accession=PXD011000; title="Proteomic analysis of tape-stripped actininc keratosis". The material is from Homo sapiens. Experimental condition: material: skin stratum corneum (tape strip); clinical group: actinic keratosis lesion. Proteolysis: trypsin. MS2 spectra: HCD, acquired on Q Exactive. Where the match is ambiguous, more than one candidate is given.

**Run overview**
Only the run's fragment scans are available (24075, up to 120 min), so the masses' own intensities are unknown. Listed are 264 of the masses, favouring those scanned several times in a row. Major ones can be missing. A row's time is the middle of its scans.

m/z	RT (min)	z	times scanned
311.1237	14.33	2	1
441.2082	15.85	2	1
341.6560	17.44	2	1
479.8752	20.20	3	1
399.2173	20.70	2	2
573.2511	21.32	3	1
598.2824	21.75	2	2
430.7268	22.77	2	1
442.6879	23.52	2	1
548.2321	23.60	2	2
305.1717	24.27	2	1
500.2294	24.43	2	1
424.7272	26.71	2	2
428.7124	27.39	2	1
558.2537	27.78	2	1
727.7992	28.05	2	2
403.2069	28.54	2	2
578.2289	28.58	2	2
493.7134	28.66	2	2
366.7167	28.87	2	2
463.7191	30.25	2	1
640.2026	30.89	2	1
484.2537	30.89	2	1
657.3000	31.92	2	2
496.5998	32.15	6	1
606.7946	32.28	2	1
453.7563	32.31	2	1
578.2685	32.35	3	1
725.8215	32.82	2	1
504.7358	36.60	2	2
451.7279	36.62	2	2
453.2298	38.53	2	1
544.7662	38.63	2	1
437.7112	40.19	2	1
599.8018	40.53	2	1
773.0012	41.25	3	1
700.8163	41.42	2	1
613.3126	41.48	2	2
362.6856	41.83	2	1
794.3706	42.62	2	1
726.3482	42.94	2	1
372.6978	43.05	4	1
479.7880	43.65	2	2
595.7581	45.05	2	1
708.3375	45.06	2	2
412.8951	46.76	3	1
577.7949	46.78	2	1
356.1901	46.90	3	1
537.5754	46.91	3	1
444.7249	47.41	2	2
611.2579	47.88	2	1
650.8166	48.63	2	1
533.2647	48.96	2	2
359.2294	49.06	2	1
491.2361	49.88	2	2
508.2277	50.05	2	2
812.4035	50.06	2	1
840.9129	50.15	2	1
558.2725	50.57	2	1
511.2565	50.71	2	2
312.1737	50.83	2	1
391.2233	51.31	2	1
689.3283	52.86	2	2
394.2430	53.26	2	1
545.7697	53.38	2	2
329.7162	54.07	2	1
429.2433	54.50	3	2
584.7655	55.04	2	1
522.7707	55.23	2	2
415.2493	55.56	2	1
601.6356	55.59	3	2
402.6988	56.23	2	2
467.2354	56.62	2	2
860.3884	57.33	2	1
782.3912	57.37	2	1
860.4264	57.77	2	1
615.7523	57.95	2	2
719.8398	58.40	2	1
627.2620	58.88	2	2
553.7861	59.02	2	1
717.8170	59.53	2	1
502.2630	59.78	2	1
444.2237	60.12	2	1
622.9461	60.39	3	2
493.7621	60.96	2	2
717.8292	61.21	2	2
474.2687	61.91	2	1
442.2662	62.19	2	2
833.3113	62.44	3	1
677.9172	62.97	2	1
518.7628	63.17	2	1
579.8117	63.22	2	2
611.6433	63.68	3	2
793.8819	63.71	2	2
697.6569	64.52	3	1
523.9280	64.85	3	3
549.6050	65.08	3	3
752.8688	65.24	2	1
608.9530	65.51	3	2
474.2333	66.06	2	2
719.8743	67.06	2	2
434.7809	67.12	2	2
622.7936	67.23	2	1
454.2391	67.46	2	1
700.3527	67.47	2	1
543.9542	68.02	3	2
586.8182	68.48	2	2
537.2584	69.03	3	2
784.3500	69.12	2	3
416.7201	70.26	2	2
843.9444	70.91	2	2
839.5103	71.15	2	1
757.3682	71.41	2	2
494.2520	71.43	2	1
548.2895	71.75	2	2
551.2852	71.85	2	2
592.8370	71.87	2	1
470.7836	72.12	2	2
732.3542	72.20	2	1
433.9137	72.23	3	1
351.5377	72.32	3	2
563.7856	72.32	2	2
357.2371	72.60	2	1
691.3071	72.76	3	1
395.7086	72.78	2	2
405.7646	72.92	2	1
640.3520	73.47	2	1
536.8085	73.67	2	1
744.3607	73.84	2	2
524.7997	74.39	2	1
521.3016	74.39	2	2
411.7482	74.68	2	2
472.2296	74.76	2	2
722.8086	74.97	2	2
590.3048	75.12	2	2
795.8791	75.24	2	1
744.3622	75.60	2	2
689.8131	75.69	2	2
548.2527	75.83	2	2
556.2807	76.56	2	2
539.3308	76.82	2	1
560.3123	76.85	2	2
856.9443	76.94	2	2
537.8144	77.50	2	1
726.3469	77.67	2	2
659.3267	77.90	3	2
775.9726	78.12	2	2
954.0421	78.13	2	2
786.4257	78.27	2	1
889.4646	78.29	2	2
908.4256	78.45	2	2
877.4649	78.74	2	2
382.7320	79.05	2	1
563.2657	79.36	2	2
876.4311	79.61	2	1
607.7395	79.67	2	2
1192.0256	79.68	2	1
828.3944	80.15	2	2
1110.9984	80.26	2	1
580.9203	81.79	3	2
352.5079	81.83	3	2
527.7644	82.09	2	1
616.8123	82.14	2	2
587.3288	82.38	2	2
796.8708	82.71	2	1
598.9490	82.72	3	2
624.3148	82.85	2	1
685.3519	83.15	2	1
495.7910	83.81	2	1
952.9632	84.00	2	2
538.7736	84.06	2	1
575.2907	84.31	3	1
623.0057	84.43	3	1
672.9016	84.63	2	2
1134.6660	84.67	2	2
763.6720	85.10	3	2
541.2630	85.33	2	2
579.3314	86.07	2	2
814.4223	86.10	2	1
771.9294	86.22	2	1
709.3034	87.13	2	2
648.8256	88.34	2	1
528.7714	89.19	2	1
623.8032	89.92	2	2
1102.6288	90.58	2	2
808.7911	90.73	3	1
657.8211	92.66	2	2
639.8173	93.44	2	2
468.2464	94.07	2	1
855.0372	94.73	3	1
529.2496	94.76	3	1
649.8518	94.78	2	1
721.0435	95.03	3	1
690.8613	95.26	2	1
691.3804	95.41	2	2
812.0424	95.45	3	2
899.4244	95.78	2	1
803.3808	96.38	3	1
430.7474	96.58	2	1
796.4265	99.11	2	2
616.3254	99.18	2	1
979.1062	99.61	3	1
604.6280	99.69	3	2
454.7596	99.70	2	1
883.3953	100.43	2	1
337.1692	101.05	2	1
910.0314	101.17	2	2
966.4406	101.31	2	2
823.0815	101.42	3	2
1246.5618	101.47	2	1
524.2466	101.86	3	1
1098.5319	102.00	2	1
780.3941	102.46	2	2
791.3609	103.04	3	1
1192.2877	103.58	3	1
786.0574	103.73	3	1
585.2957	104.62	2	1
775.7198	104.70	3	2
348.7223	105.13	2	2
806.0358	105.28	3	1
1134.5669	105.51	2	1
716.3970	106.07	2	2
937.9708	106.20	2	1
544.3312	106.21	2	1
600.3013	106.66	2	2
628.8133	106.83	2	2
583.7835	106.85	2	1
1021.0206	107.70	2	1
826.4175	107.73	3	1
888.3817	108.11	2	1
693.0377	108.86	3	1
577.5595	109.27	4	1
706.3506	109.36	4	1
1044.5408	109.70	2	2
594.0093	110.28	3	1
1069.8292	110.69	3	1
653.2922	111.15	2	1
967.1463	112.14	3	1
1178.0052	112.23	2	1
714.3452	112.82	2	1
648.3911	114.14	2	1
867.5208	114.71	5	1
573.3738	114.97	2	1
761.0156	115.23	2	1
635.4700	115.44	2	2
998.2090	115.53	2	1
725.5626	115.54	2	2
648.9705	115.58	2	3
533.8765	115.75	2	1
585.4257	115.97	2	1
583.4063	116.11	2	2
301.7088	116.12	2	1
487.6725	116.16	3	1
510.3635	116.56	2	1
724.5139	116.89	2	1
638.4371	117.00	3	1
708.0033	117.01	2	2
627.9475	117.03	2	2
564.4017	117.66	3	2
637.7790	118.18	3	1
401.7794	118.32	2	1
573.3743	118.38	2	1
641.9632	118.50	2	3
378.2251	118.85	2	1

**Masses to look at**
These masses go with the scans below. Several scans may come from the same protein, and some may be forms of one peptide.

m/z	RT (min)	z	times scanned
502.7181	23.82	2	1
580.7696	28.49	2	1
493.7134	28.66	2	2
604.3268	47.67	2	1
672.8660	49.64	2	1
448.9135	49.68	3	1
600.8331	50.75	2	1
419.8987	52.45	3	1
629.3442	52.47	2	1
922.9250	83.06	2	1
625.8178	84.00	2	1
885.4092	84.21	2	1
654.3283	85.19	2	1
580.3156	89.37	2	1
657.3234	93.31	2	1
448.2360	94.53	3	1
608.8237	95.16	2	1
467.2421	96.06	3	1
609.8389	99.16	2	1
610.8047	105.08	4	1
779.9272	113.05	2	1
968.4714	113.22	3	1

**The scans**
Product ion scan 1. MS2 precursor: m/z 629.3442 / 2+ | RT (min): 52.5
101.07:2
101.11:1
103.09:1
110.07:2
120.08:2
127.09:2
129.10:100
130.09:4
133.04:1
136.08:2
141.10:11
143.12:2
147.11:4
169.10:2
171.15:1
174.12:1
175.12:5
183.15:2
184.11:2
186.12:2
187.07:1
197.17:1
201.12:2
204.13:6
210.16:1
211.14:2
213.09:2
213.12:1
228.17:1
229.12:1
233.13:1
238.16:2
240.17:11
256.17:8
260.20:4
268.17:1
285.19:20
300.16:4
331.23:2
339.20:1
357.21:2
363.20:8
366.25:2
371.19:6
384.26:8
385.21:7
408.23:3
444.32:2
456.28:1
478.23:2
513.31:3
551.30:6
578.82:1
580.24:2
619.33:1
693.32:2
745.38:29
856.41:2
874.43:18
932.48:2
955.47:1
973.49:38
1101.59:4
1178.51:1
Possible identities:
  [+57.0215]-VKVEPAVDTSR - 0.75
  something unlisted - 0.25
Peak assignments: 129.10 = a1; 973.49 = y9; 745.38 = y7; 285.19 = b2; 874.43 = y8; 141.10 = int(PA-28); 384.26 = b3; 363.20 = y3; 551.30 = y10^2+; 175.12 = y1; 1101.59 = y10; 513.31 = b4; 856.41 = y8-18; 357.21 = int(KVE); 366.25 = b3-18; 201.12 = int(VE-28); 478.23 = y4; 169.10 = int(PA); 339.20 = int(KVE-18); 268.17 = b2-17; 101.11 = imm(K); 228.17 = int(KV); 229.12 = int(VE)

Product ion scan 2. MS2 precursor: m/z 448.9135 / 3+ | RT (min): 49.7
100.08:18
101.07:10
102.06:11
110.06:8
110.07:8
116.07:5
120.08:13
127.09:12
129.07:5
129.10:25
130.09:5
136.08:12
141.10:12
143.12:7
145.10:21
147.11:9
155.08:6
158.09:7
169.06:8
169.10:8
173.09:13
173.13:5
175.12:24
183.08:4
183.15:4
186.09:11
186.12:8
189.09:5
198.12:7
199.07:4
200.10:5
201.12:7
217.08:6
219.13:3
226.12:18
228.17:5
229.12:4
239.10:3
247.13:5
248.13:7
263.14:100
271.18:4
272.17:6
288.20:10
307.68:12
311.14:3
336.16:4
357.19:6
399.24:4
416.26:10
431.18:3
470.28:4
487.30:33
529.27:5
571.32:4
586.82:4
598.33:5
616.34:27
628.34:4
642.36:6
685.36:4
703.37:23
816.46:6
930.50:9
Possible identities:
  ATGK[+57.0215]NLSEAQLR - 0.55
  [+57.0215]-ATGKNLSEAQLR - 0.15
  something unlisted - 0.30
The doubt is over which residue is modified.
Peak assignments (top candidate): 487.30 = y4; 616.34 = y5; 175.12 = y1; 703.37 = y6; 145.10 = a2; 173.09 = b2; 102.06 = imm(E); 288.20 = y2; 416.26 = y3; 101.07 = imm(Q); 930.50 = y8; 158.09 = y1-17; 642.36 = b6; 155.08 = b2-18; 357.19 = int(GK[+57.0215]N); 816.46 = y7; 598.33 = y5-18; 529.27 = b5; 399.24 = y3-17; 271.18 = y2-17; 470.28 = y4-17; 586.82 = y10^2+; 685.36 = y6-18; 628.34 = y11-18^2+

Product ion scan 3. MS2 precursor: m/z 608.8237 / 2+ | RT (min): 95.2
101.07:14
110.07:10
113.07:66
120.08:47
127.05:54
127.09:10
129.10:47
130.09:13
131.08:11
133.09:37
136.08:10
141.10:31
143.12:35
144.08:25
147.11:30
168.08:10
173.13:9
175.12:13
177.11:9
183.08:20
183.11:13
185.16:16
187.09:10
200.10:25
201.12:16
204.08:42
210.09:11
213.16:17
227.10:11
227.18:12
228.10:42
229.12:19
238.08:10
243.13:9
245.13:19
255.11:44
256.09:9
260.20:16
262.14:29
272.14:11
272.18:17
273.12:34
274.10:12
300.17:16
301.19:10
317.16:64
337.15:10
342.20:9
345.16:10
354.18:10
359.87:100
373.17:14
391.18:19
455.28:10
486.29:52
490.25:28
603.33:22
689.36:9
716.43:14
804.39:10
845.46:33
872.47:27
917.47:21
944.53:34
Possible identities:
  [+57.0215]-NTVELLVEDK - 0.65
  something unlisted - 0.35
Peak assignments: 129.10 = y1-18; 255.11 = b2-18; 944.53 = y8; 273.12 = b2; 845.46 = y7; 147.11 = y1; 262.14 = y2; 490.25 = y4; 144.08 = a1; 603.33 = y5; 245.13 = a2; 391.18 = y3; 373.17 = y3-18; 130.09 = y1-17; 354.18 = b3-18; 455.28 = int(VELL); 342.20 = int(VEL); 256.09 = b2-17

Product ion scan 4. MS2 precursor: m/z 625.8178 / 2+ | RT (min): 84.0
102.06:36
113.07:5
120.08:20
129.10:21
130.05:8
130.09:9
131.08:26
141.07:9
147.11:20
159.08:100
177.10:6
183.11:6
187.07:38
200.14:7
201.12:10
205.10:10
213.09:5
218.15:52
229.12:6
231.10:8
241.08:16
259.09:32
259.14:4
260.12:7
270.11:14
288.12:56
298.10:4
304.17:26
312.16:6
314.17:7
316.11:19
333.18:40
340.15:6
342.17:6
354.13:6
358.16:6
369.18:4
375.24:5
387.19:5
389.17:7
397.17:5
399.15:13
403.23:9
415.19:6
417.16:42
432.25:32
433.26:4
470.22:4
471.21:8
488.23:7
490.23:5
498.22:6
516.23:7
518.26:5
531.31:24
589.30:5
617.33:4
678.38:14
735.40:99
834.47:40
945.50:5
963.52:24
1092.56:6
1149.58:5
Possible identities:
  TGEEVGFVVDAK - 0.99
Peak assignments: 159.08 = b2; 735.40 = y7; 288.12 = b3; 218.15 = y2; 417.16 = b4; 333.18 = y3; 834.47 = y8; 187.07 = int(GE); 102.06 = imm(E); 259.09 = int(EE); 432.25 = y4; 304.17 = int(VGF); 131.08 = a2; 531.31 = y5; 963.52 = y9; 129.10 = y1-18; 120.08 = imm(F); 147.11 = y1; 316.11 = int(GEE); 241.08 = int(EE-18); 678.38 = y6; 270.11 = b3-18; 399.15 = b4-18; 205.10 = int(GF); 201.12 = y2-17; 141.07 = b2-18; 403.23 = int(VGFV); 130.09 = y1-17; 231.10 = int(EE-28); 488.23 = a5; 516.23 = b5; 389.17 = a4; 260.12 = a3; 200.14 = y2-18; 314.17 = int(VVD); 1092.56 = y10; 340.15 = int(EEV-18); 358.16 = int(EEV); 229.12 = int(EV); 498.22 = b5-18; 177.10 = int(GF-28); 945.50 = y9-18; 1149.58 = y11; 298.10 = int(GEE-18)

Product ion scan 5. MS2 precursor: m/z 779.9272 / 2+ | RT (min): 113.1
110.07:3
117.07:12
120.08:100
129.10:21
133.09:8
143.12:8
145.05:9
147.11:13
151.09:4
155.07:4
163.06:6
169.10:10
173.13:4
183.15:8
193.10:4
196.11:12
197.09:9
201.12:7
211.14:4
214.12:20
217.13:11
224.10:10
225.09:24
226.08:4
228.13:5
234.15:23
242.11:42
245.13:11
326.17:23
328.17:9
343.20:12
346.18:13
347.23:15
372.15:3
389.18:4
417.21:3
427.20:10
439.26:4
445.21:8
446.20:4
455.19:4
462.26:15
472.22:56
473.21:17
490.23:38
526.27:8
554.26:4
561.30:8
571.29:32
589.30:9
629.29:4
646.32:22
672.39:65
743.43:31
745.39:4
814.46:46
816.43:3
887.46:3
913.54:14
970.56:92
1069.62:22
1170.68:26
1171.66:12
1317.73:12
Possible identities:
  [+57.0215]-SPFTVGVAAPLDLSK - 0.70
  something unlisted - 0.30
Peak assignments: 120.08 = imm(F); 970.56 = y10; 672.39 = y6; 472.22 = b4-18; 814.46 = y8; 242.11 = b2; 490.23 = b4; 571.29 = b5-18; 743.43 = y7; 1170.68 = y12; 326.17 = int(PLD); 234.15 = y2; 1069.62 = y11; 646.32 = b6; 129.10 = y1-18; 214.12 = a2; 347.23 = y3; 462.26 = y4; 913.54 = y9; 346.18 = int(PFT); 147.11 = y1; 117.07 = a1; 1317.73 = y13; 217.13 = int(PF-28); 245.13 = int(PF); 169.10 = int(AP); 224.10 = b2-18; 589.30 = b5; 328.17 = int(PFT-18); 183.15 = int(PL-28); 561.30 = a5; 201.12 = int(TV); 228.13 = int(GVA); 439.26 = int(PLDL); 211.14 = int(PL); 745.39 = b7; 389.18 = b3; 173.13 = int(TV-28); 816.43 = b8; 887.46 = b9

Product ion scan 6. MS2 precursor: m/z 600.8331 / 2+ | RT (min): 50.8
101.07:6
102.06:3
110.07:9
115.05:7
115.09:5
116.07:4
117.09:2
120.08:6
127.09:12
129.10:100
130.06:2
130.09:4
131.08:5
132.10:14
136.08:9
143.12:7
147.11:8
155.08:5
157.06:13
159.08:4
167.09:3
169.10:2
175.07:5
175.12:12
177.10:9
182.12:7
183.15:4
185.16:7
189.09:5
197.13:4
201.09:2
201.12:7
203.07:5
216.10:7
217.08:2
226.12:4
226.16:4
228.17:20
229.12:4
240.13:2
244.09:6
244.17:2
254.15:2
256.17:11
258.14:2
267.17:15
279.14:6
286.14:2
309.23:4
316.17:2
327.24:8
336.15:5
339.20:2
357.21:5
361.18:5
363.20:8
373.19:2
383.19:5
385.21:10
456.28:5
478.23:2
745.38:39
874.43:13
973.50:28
Possible identities:
  VKVEPAVDTSR - 0.99
Peak assignments: 745.38 = y7; 973.50 = y9; 228.17 = b2; 874.43 = y8; 175.12 = y1; 327.24 = b3; 363.20 = y3; 456.28 = b4; 383.19 = int(PAVD); 357.21 = int(KVE); 309.23 = b3-18; 102.06 = imm(E); 373.19 = y7^2+; 339.20 = int(KVE-18); 286.14 = int(AVD); 478.23 = y4

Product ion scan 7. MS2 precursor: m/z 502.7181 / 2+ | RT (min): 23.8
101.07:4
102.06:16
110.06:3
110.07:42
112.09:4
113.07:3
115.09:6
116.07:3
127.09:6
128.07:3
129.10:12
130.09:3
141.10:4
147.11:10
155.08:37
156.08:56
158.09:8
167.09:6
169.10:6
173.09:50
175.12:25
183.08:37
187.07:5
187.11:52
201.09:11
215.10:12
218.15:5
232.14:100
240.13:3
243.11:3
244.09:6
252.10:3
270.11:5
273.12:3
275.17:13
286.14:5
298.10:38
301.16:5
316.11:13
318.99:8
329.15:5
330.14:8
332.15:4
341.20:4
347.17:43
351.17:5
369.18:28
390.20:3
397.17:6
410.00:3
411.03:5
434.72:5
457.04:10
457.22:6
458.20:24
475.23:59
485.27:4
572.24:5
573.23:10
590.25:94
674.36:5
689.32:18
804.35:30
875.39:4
Possible identities:
  EADVDQDGR - 0.99
Peak assignments: 232.14 = y2; 590.25 = y5; 475.23 = y4; 187.11 = int(DV-28); 173.09 = a2; 347.17 = y3; 298.10 = b3-18; 183.08 = b2-18; 804.35 = y7; 175.12 = y1; 458.20 = y4-17; 689.32 = y6; 102.06 = a1; 316.11 = b3; 215.10 = int(DV); 201.09 = b2; 573.23 = y5-17; 158.09 = y1-17; 457.22 = y4-18; 397.17 = b4-18; 244.09 = int(DQ); 572.24 = y5-18; 187.07 = int(AD); 286.14 = int(ADV); 329.15 = y3-18; 101.07 = imm(Q); 875.39 = y8; 112.09 = imm(R-17)

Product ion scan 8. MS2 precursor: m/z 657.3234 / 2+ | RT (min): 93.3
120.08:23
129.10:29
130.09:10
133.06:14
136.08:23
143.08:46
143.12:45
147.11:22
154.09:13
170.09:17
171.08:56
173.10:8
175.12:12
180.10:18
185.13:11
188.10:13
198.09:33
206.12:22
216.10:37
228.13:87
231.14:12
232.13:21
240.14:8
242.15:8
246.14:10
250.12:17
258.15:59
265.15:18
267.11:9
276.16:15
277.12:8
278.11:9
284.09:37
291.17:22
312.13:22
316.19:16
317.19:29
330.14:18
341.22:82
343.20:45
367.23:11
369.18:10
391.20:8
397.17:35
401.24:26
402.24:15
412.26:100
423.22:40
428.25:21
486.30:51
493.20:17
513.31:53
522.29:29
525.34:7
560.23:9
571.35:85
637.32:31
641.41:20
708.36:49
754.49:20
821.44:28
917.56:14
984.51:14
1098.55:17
Possible identities:
  SQNYFTNRQR - 0.90
Peak assignments: 216.10 = b2; 198.09 = b2-18; 821.44 = y6; 136.08 = imm(Y); 120.08 = imm(F); 312.13 = b3-18; 330.14 = b3; 1098.55 = y8; 493.20 = b4; 984.51 = y7; 188.10 = a2; 175.12 = y1

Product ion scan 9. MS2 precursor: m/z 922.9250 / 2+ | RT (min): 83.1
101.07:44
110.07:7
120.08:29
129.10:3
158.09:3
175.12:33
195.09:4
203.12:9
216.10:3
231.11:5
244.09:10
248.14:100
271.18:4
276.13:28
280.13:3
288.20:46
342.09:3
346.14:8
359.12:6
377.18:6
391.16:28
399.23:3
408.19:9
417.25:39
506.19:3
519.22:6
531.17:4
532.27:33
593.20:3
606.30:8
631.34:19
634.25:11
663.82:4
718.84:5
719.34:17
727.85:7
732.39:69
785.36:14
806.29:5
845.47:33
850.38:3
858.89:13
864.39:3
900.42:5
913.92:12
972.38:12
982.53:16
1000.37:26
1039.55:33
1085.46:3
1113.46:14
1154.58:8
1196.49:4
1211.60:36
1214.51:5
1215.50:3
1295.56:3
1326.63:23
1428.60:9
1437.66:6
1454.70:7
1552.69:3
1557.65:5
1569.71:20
Possible identities:
  [+57.0215]-AFDQDGDGHITVDELR - 0.80
  something unlisted - 0.20
Peak assignments: 248.14 = a2; 732.39 = y6; 288.20 = y2; 101.07 = a1; 417.25 = y3; 1211.60 = y11; 845.47 = y7; 1039.55 = y9; 532.27 = y4; 175.12 = y1; 120.08 = imm(F); 276.13 = b2; 391.16 = b3; 1000.37 = b9; 1326.63 = y12; 1569.71 = y14; 631.34 = y5; 719.34 = y13-17^2+; 982.53 = y8; 785.36 = y14^2+; 1113.46 = b10; 858.89 = y15^2+; 972.38 = a9; 913.92 = p-18^2+; 634.25 = b5; 244.09 = int(DQ); 1428.60 = b13; 606.30 = y11^2+; 1154.58 = y10; 110.07 = imm(H); 727.85 = y13^2+; 519.22 = b4; 1437.66 = y13-17; 359.12 = int(DQD); 1557.65 = b14; 806.29 = b7; 1214.51 = b11; 718.84 = y13-18^2+; 1196.49 = b11-18; 663.82 = y12^2+; 271.18 = y2-17; 195.09 = int(GH); 1295.56 = b12-18; 1085.46 = a10; 158.09 = y1-17; 506.19 = int(FDQD); 1552.69 = y14-17; 399.23 = y3-18; 216.10 = int(DQ-28); 850.38 = y15-17^2+

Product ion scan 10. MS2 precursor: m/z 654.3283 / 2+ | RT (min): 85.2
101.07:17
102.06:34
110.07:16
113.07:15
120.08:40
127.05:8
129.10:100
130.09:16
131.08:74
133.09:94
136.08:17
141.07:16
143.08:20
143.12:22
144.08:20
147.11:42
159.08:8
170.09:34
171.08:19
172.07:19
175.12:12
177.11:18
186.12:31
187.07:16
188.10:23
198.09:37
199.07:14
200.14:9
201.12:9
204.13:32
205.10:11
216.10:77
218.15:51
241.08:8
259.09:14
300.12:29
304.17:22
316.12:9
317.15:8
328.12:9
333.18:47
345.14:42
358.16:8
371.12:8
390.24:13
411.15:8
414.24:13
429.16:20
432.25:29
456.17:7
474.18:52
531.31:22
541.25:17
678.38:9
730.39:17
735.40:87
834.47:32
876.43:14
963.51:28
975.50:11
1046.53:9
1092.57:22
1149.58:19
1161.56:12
Relative to scan 4, the neutral mass is about 57.02 Da heavier. The peaks in common include scan 4's y4, y5, y6, y7, y8, y9, y10 and y11. Shifted by that mass: that scan's b2 to 216.10, b3 to 345.14, b4 to 474.18.
Possible identities:
  [+57.0215]-TGEEVGFVVDAK - 0.90
Peak assignments: 129.10 = y1-18; 735.40 = y7; 216.10 = b2; 131.08 = a1; 474.18 = b4; 218.15 = y2; 333.18 = y3; 345.14 = b3; 147.11 = y1; 120.08 = imm(F); 198.09 = b2-18; 102.06 = imm(E); 834.47 = y8; 432.25 = y4; 963.51 = y9; 188.10 = a2; 1092.57 = y10; 304.17 = int(VGF); 531.31 = y5; 1149.58 = y11; 187.07 = int(GE); 130.09 = y1-17; 259.09 = int(EE); 414.24 = y4-18; 205.10 = int(GF); 201.12 = y2-17; 200.14 = y2-18; 678.38 = y6; 316.12 = int(GEE); 159.08 = b1; 317.15 = a3; 358.16 = int(EEV); 241.08 = int(EE-18); 456.17 = b4-18

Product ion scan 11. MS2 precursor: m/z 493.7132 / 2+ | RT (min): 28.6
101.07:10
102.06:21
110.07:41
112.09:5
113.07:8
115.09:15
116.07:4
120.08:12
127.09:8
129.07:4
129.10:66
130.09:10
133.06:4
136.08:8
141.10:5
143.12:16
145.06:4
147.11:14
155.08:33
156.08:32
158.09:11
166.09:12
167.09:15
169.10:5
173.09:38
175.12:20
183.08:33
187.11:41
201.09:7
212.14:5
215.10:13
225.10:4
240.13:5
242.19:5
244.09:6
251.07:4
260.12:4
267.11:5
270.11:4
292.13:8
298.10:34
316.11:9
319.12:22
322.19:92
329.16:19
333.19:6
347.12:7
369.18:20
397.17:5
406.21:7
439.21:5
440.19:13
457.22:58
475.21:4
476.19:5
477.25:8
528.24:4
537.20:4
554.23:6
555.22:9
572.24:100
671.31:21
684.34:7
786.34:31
Compared with scan 7, the neutral mass is about 18.01 Da lighter. The peaks in common include scan 7's b2, b3 and y1. Moved by the same mass: scan 7's y3 to 329.16, y4 to 457.22, y5 to 572.24, y6 to 671.31, y7 to 786.34.
Possible identities:
  EADVDQD[-18.0106]GR - 0.85
  something unlisted - 0.15
Peak assignments: 572.24 = y5; 457.22 = y4; 187.11 = int(DV-28); 173.09 = a2; 298.10 = b3-18; 183.08 = b2-18; 786.34 = y7; 671.31 = y6; 102.06 = a1; 175.12 = y1; 329.16 = y3; 215.10 = int(DV); 440.19 = y4-17; 158.09 = y1-17; 101.07 = imm(Q); 316.11 = b3; 555.22 = y5-17; 201.09 = b2; 554.23 = y5-18; 244.09 = int(DQ); 112.09 = imm(R-17); 397.17 = b4-18; 439.21 = y4-18

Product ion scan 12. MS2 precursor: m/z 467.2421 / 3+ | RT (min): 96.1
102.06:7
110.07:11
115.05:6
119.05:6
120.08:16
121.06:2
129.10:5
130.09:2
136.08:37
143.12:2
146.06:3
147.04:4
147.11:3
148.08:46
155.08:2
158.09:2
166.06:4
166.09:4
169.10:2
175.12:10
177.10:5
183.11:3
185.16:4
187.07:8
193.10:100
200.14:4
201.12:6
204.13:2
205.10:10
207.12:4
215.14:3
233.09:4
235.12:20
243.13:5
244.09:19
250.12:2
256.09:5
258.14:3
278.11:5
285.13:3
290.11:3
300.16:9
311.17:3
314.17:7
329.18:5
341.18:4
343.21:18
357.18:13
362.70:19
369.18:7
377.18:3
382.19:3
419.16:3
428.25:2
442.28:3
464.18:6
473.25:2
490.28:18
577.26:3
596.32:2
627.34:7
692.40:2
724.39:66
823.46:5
Possible identities:
  [+57.0215]-YGGELVPHFPAR - 0.65
  YGGE[+57.0215]LVPHFPAR - 0.05
  something unlisted - 0.30
The doubt is over which residue is modified.
Peak assignments (top candidate): 193.10 = a1; 724.39 = y6; 136.08 = imm(Y); 235.12 = int(PH); 244.09 = int(GGE); 362.70 = y6^2+; 490.28 = y4; 343.21 = y3; 120.08 = imm(F); 357.18 = int(GGEL); 110.07 = imm(H); 175.12 = y1; 300.16 = int(GEL); 187.07 = int(GE); 102.06 = imm(E); 314.17 = y5^2+; 627.34 = y5; 115.05 = int(GG); 464.18 = b4; 278.11 = b2; 243.13 = int(EL); 823.46 = y7; 207.12 = int(PH-28); 382.19 = int(PHF); 215.14 = int(EL-28); 577.26 = b5; 285.13 = int(HF); 250.12 = a2; 169.10 = int(PA); 158.09 = y1-17; 473.25 = y4-17

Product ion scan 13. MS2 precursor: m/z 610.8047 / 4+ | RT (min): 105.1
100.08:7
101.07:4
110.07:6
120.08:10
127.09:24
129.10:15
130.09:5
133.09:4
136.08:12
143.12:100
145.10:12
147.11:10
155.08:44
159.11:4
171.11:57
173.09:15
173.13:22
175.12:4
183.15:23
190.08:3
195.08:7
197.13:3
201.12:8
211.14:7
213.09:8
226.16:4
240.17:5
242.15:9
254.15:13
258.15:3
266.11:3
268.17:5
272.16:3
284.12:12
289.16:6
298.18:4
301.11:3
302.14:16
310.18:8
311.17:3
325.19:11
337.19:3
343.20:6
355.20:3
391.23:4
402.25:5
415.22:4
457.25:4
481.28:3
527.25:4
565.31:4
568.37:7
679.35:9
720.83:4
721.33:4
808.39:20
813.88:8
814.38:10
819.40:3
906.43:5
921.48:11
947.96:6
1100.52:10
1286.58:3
Possible identities: not identified

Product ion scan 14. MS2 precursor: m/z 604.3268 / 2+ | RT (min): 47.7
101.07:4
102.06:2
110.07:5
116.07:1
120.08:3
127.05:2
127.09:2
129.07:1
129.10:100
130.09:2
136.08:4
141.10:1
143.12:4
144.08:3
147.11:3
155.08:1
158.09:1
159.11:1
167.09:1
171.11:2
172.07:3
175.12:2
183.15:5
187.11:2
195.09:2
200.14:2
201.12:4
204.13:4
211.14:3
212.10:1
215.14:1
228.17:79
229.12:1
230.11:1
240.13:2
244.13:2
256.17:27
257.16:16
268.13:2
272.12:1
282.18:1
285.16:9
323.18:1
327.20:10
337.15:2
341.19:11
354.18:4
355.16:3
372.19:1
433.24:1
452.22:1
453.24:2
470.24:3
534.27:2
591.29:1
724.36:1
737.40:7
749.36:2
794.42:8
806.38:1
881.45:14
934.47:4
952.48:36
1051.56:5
Possible identities:
  [+57.0215]-VVASGPGLEHGK - 0.85
  something unlisted - 0.15
Peak assignments: 129.10 = a1; 228.17 = a2; 952.48 = y10; 256.17 = b2; 881.45 = y9; 341.19 = y3; 327.20 = b3; 794.42 = y8; 737.40 = y7; 1051.56 = y11; 110.07 = imm(H); 934.47 = y10-18; 143.12 = int(VA-28); 204.13 = y2; 147.11 = y1; 470.24 = y4; 130.09 = y1-17; 187.11 = y2-17; 453.24 = b5-18; 534.27 = int(PGLEH); 127.09 = int(GP-28); 102.06 = imm(E); 195.09 = int(HG); 171.11 = int(VA); 167.09 = int(HG-28); 452.22 = y4-18; 155.08 = int(GP); 323.18 = y3-18; 591.29 = int(PGLEHG); 212.10 = int(GPG)

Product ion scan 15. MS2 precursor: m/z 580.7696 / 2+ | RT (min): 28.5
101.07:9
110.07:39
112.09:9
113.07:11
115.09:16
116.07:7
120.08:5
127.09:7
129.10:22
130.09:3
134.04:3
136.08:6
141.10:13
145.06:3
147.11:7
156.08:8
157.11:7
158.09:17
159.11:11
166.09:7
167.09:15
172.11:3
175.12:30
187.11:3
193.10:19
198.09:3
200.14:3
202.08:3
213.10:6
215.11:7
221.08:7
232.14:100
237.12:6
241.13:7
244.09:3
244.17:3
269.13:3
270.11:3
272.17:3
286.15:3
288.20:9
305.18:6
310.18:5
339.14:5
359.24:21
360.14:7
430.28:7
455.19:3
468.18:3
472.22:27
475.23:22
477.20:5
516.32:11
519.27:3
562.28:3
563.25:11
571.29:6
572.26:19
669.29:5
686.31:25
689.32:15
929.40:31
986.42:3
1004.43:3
Against scan 7, the neutral mass is about 156.10 Da heavier. The peaks in common include scan 7's y1, y2, y4 and y6. Moved by the same mass: that scan's b3 to 472.22 (b4 here).
Possible identities:
  READVDQDGR - 0.99
Peak assignments: 232.14 = y2; 929.40 = b8; 175.12 = y1; 472.22 = b4; 686.31 = b6; 475.23 = y4; 572.26 = p-17^2+; 158.09 = y1-17; 689.32 = y6; 101.07 = imm(Q); 112.09 = imm(R-17); 215.11 = y2-17; 157.11 = y1-18; 571.29 = b5; 669.29 = b6-17; 1004.43 = y9; 455.19 = b4-17; 269.13 = b2-17; 986.42 = b9; 286.15 = b2; 244.09 = int(DQ)

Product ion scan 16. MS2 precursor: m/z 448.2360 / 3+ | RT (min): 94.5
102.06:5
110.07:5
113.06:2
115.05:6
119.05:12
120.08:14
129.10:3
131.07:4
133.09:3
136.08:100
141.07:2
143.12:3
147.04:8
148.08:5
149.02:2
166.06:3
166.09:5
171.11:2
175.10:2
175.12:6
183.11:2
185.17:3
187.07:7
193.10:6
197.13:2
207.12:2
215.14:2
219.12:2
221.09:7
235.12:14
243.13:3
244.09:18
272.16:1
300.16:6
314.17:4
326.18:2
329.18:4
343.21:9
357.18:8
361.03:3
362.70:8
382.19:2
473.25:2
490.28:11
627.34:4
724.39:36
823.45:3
Possible identities:
  YGGELVPHFPAR - 0.99
Peak assignments: 136.08 = imm(Y); 724.39 = y6; 244.09 = int(GGE); 235.12 = int(PH); 120.08 = imm(F); 490.28 = y4; 343.21 = y3; 357.18 = int(GGEL); 362.70 = y6^2+; 221.09 = b2; 187.07 = int(GE); 193.10 = a2; 300.16 = int(GEL); 175.12 = y1; 115.05 = int(GG); 110.07 = imm(H); 102.06 = imm(E); 627.34 = y5; 314.17 = y5^2+; 243.13 = int(EL); 823.45 = y7; 382.19 = int(PHF); 207.12 = int(PH-28); 215.14 = int(EL-28); 197.13 = int(VP); 326.18 = y3-17; 473.25 = y4-17

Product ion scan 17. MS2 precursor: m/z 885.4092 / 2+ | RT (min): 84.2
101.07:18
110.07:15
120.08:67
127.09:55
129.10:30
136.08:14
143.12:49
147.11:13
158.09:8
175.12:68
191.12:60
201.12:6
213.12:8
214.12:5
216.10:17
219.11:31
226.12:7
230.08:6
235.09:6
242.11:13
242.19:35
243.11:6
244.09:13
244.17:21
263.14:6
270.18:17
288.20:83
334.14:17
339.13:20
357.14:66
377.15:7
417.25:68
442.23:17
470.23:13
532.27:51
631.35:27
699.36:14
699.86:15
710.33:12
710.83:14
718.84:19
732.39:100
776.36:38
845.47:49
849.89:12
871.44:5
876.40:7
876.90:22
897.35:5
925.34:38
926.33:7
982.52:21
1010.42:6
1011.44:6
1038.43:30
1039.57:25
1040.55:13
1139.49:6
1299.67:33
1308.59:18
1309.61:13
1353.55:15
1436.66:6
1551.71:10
Possible identities:
  AFDQD[-18.0106]GDGHITVDELR - 0.45
  AFDQDGD[-18.0106]GHITVDELR - 0.45
  something unlisted - 0.10
The doubt is over which residue is modified.
Peak assignments (top candidate): 732.39 = y6; 288.20 = y2; 175.12 = y1; 417.25 = y3; 120.08 = imm(F); 191.12 = a2; 532.27 = y4; 845.47 = y7; 776.36 = y14^2+; 925.34 = b9; 219.11 = b2; 1038.43 = b10; 631.35 = y5; 876.90 = p-17^2+; 982.52 = y8; 718.84 = y13^2+; 101.07 = imm(Q); 334.14 = b3; 216.10 = int(DQ-28); 110.07 = imm(H); 710.83 = y13-17^2+ M+1; 244.09 = int(DQ); 710.33 = y13-17^2+; 849.89 = y15^2+; 1551.71 = y14; 158.09 = y1-17; 876.40 = p-18^2+; 201.12 = int(TV); 230.08 = int(GDG); 1139.49 = b11; 1436.66 = y13; 897.35 = a9

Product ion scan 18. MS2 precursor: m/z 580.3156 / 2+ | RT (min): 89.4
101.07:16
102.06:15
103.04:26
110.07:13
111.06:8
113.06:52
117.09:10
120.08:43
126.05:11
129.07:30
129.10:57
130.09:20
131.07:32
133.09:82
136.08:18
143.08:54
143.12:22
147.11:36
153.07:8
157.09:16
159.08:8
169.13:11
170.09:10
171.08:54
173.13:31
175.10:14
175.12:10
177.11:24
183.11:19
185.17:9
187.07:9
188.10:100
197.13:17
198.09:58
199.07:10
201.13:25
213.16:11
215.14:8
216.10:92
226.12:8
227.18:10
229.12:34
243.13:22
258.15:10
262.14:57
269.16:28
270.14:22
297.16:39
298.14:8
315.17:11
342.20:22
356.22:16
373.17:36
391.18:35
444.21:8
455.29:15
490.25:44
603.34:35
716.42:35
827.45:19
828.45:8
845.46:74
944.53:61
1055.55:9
Possible identities:
  NTVELLVEDK - 0.99
Peak assignments: 188.10 = a2; 216.10 = b2; 845.46 = y7; 944.53 = y8; 198.09 = b2-18; 129.10 = y1-18; 262.14 = y2; 490.25 = y4; 297.16 = b3-18; 147.11 = y1; 373.17 = y3-18; 716.42 = y6; 391.18 = y3; 603.34 = y5; 229.12 = int(VE); 173.13 = int(TV-28); 201.13 = int(TV); 243.13 = int(EL); 342.20 = int(VEL); 130.09 = y1-17; 183.11 = int(TV-18); 827.45 = y7-18; 356.22 = int(ELL); 102.06 = imm(E); 455.29 = int(VELL); 213.16 = int(LV); 315.17 = b3; 227.18 = int(LL); 199.07 = b2-17; 185.17 = int(LV-28); 215.14 = int(EL-28); 298.14 = b3-17; 444.21 = b4

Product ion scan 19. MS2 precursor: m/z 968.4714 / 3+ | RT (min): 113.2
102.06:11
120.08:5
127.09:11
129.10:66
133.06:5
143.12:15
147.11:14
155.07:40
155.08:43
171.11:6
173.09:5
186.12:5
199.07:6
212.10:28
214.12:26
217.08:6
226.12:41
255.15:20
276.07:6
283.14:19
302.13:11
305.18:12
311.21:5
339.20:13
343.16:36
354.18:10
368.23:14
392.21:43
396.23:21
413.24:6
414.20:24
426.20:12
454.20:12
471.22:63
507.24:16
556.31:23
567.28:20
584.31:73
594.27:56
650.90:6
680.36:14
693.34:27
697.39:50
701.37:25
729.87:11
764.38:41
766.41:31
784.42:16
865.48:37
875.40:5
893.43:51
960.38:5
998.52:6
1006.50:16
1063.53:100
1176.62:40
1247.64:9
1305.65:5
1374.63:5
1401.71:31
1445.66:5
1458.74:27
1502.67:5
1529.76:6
Possible identities:
  [+57.0215]-VGEAGLLSVDC[+57.0215]SEAGPGALGLEAVSDSGTK - 0.65
  something unlisted - 0.35
Peak assignments: 1063.53 = y11; 584.31 = b6; 129.10 = a1; 471.22 = b5; 594.27 = y6; 893.43 = y9; 697.39 = b7; 155.08 = int(GP); 392.21 = y4; 764.38 = y8; 226.12 = int(AGP); 1176.62 = y12; 865.48 = b9-18; 343.16 = b3; 766.41 = b8-18; 1401.71 = y15; 212.10 = int(GPG); 693.34 = y7; 1458.74 = y16; 214.12 = b2; 701.37 = y15^2+; 414.20 = b4; 556.31 = a6; 396.23 = int(PGALG); 283.14 = int(AGPG); 507.24 = y5; 1006.50 = y10; 784.42 = b8; 143.12 = int(GL-28); 147.11 = y1; 339.20 = int(PGAL); 305.18 = y3; 729.87 = y16^2+; 302.13 = int(SVD); 127.09 = int(GP-28); 102.06 = imm(E); 1247.64 = y13; 276.07 = int(DC[+57.0215]); 199.07 = int(SE-18); 217.08 = int(SE); 1529.76 = y17; 998.52 = b10; 171.11 = int(GL); 186.12 = a2; 875.40 = y9-18; 1445.66 = b14; 1374.63 = b13; 1502.67 = b15

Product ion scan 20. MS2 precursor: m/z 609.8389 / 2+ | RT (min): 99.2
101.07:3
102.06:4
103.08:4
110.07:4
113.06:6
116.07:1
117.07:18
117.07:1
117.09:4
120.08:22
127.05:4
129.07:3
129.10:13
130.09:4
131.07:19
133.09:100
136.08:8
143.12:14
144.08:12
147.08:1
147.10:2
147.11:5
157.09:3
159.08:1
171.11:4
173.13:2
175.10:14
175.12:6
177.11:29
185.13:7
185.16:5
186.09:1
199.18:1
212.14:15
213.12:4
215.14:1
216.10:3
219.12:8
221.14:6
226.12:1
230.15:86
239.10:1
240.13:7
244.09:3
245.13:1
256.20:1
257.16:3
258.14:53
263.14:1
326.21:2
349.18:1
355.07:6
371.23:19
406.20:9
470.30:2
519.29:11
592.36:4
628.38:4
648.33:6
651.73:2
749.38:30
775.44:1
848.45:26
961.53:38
Possible identities:
  [+57.0215]-SLLVTELGSSR - 0.65
  something unlisted - 0.35
Peak assignments: 230.15 = a2; 258.14 = b2; 961.53 = y9; 749.38 = y7; 848.45 = y8; 371.23 = b3; 117.07 = a1; 143.12 = int(LG-28); 519.29 = y5; 406.20 = y4; 240.13 = b2-18; 175.12 = y1; 648.33 = y6; 171.11 = int(LG); 102.06 = imm(E); 470.30 = b4; 349.18 = y3; 245.13 = y2-17

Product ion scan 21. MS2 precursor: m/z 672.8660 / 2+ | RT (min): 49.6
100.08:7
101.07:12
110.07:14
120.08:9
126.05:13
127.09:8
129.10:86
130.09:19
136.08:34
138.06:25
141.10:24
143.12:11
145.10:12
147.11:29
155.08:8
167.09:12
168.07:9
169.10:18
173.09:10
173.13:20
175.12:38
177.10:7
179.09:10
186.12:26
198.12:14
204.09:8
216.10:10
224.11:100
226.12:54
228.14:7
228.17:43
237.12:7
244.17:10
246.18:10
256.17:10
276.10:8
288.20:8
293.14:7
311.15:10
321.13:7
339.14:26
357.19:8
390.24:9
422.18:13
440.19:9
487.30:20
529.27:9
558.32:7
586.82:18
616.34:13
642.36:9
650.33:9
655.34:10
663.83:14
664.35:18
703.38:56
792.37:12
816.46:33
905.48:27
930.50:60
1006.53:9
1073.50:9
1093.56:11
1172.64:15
Possible identities:
  ATGK[+57.0215]NLSEAQLR - 0.90
Peak assignments: 930.50 = y8; 703.38 = y6; 175.12 = y1; 816.46 = y7; 487.30 = y4; 586.82 = y10^2+; 664.35 = p-17^2+; 1172.64 = y10; 616.34 = y5; 145.10 = a2; 101.07 = imm(Q); 173.09 = b2; 529.27 = b5; 642.36 = b6; 288.20 = y2; 357.19 = int(GK[+57.0215]N); 155.08 = b2-18; 558.32 = y9^2+

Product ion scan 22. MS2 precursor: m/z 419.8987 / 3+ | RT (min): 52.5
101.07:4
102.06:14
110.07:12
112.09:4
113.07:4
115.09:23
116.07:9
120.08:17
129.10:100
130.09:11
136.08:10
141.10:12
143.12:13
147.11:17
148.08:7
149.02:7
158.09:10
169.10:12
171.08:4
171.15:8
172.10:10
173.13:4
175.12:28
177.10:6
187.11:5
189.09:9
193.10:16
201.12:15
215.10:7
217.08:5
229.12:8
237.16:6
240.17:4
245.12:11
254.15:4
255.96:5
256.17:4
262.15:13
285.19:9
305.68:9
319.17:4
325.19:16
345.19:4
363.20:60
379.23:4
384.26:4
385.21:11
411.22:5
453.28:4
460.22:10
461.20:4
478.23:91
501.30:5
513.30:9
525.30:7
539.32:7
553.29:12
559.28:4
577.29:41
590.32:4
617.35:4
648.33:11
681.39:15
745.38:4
Against scan 6, this peptide measures about 57.02 Da heavier. Recurring here: scan 6's y1, y3, y4 and y7. Moved by the same mass: scan 6's b2 to 285.19, b3 to 384.26, b4 to 513.30.
Possible identities:
  [+57.0215]-VKVEPAVDTSR - 0.75
  something unlisted - 0.25
Peak assignments: 129.10 = a1; 478.23 = y4; 363.20 = y3; 577.29 = y5; 175.12 = y1; 681.39 = b6; 201.12 = int(VE-28); 102.06 = imm(E); 262.15 = y2; 141.10 = int(PA-28); 169.10 = int(PA); 245.12 = y2-17; 648.33 = y6; 158.09 = y1-17; 460.22 = y4-18; 513.30 = b4; 285.19 = b2; 305.68 = b5^2+; 189.09 = int(TS); 229.12 = int(VE); 215.10 = int(VD); 187.11 = int(VD-28); 217.08 = int(DT); 384.26 = b3; 112.09 = imm(R-17); 461.20 = y4-17; 345.19 = y3-18; 745.38 = y7; 559.28 = y5-18; 171.08 = int(TS-18)

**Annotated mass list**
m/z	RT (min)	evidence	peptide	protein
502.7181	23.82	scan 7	EADVDQDGR	CALML5
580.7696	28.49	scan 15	READVDQDGR	CALML5
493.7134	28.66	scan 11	EADVDQD[-18.0106]GR	CALML5
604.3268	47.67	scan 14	[+57.0215]-VVASGPGLEHGK	FLNB
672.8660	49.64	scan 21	ATGK[+57.0215]NLSEAQLR	CALML5
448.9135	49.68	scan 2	ATGK[+57.0215]NLSEAQLR (uncertain)	CALML5, if the peptide is right
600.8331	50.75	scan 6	VKVEPAVDTSR	FLNB
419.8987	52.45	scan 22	[+57.0215]-VKVEPAVDTSR (uncertain)	FLNB, if the peptide is right
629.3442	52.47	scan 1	[+57.0215]-VKVEPAVDTSR (uncertain)	FLNB, if the peptide is right
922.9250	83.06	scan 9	[+57.0215]-AFDQDGDGHITVDELR (uncertain)	CALML5, if the peptide is right
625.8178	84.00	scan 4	TGEEVGFVVDAK	FLNB
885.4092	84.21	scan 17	AFDQD[-18.0106]GDGHITVDELR (site uncertain)	CALML5
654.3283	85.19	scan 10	[+57.0215]-TGEEVGFVVDAK	FLNB
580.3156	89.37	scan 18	NTVELLVEDK	FLNB
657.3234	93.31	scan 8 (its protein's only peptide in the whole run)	SQNYFTNRQR	MEPE (rests on one peptide)
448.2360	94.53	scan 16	YGGELVPHFPAR	FLNB
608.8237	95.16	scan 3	[+57.0215]-NTVELLVEDK (uncertain)	FLNB, if the peptide is right
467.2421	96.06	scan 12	[+57.0215]-YGGELVPHFPAR (uncertain)	FLNB, if the peptide is right
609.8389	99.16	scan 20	[+57.0215]-SLLVTELGSSR (uncertain)	IMPA1, if the peptide is right
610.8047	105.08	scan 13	unknown	-
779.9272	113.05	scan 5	[+57.0215]-SPFTVGVAAPLDLSK (uncertain)	FLNB, if the peptide is right
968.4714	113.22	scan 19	[+57.0215]-VGEAGLLSVDC[+57.0215]SEAGPGALGLEAVSDSGTK (uncertain)	FLNB, if the peptide is right

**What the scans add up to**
- Scans 4, 6, 10, 14, 16 and 18: 5 peptides of Filamin-B (FLNB, O75369). These scans cover residues 400-409, 1136-1147, 1208-1230 and 1630-1641 of its 2602 residues. Scans 1, 3, 5, 12, 19 and 22 may belong here too.
- Scans 7, 11, 15, 17 and 21: 4 peptides of Calmodulin-like protein 5 (CALML5, Q9NZT1). These scans cover residues 39-50, 89-104 and 124-133 of its 146 residues. Scans 2 and 9 may belong here too.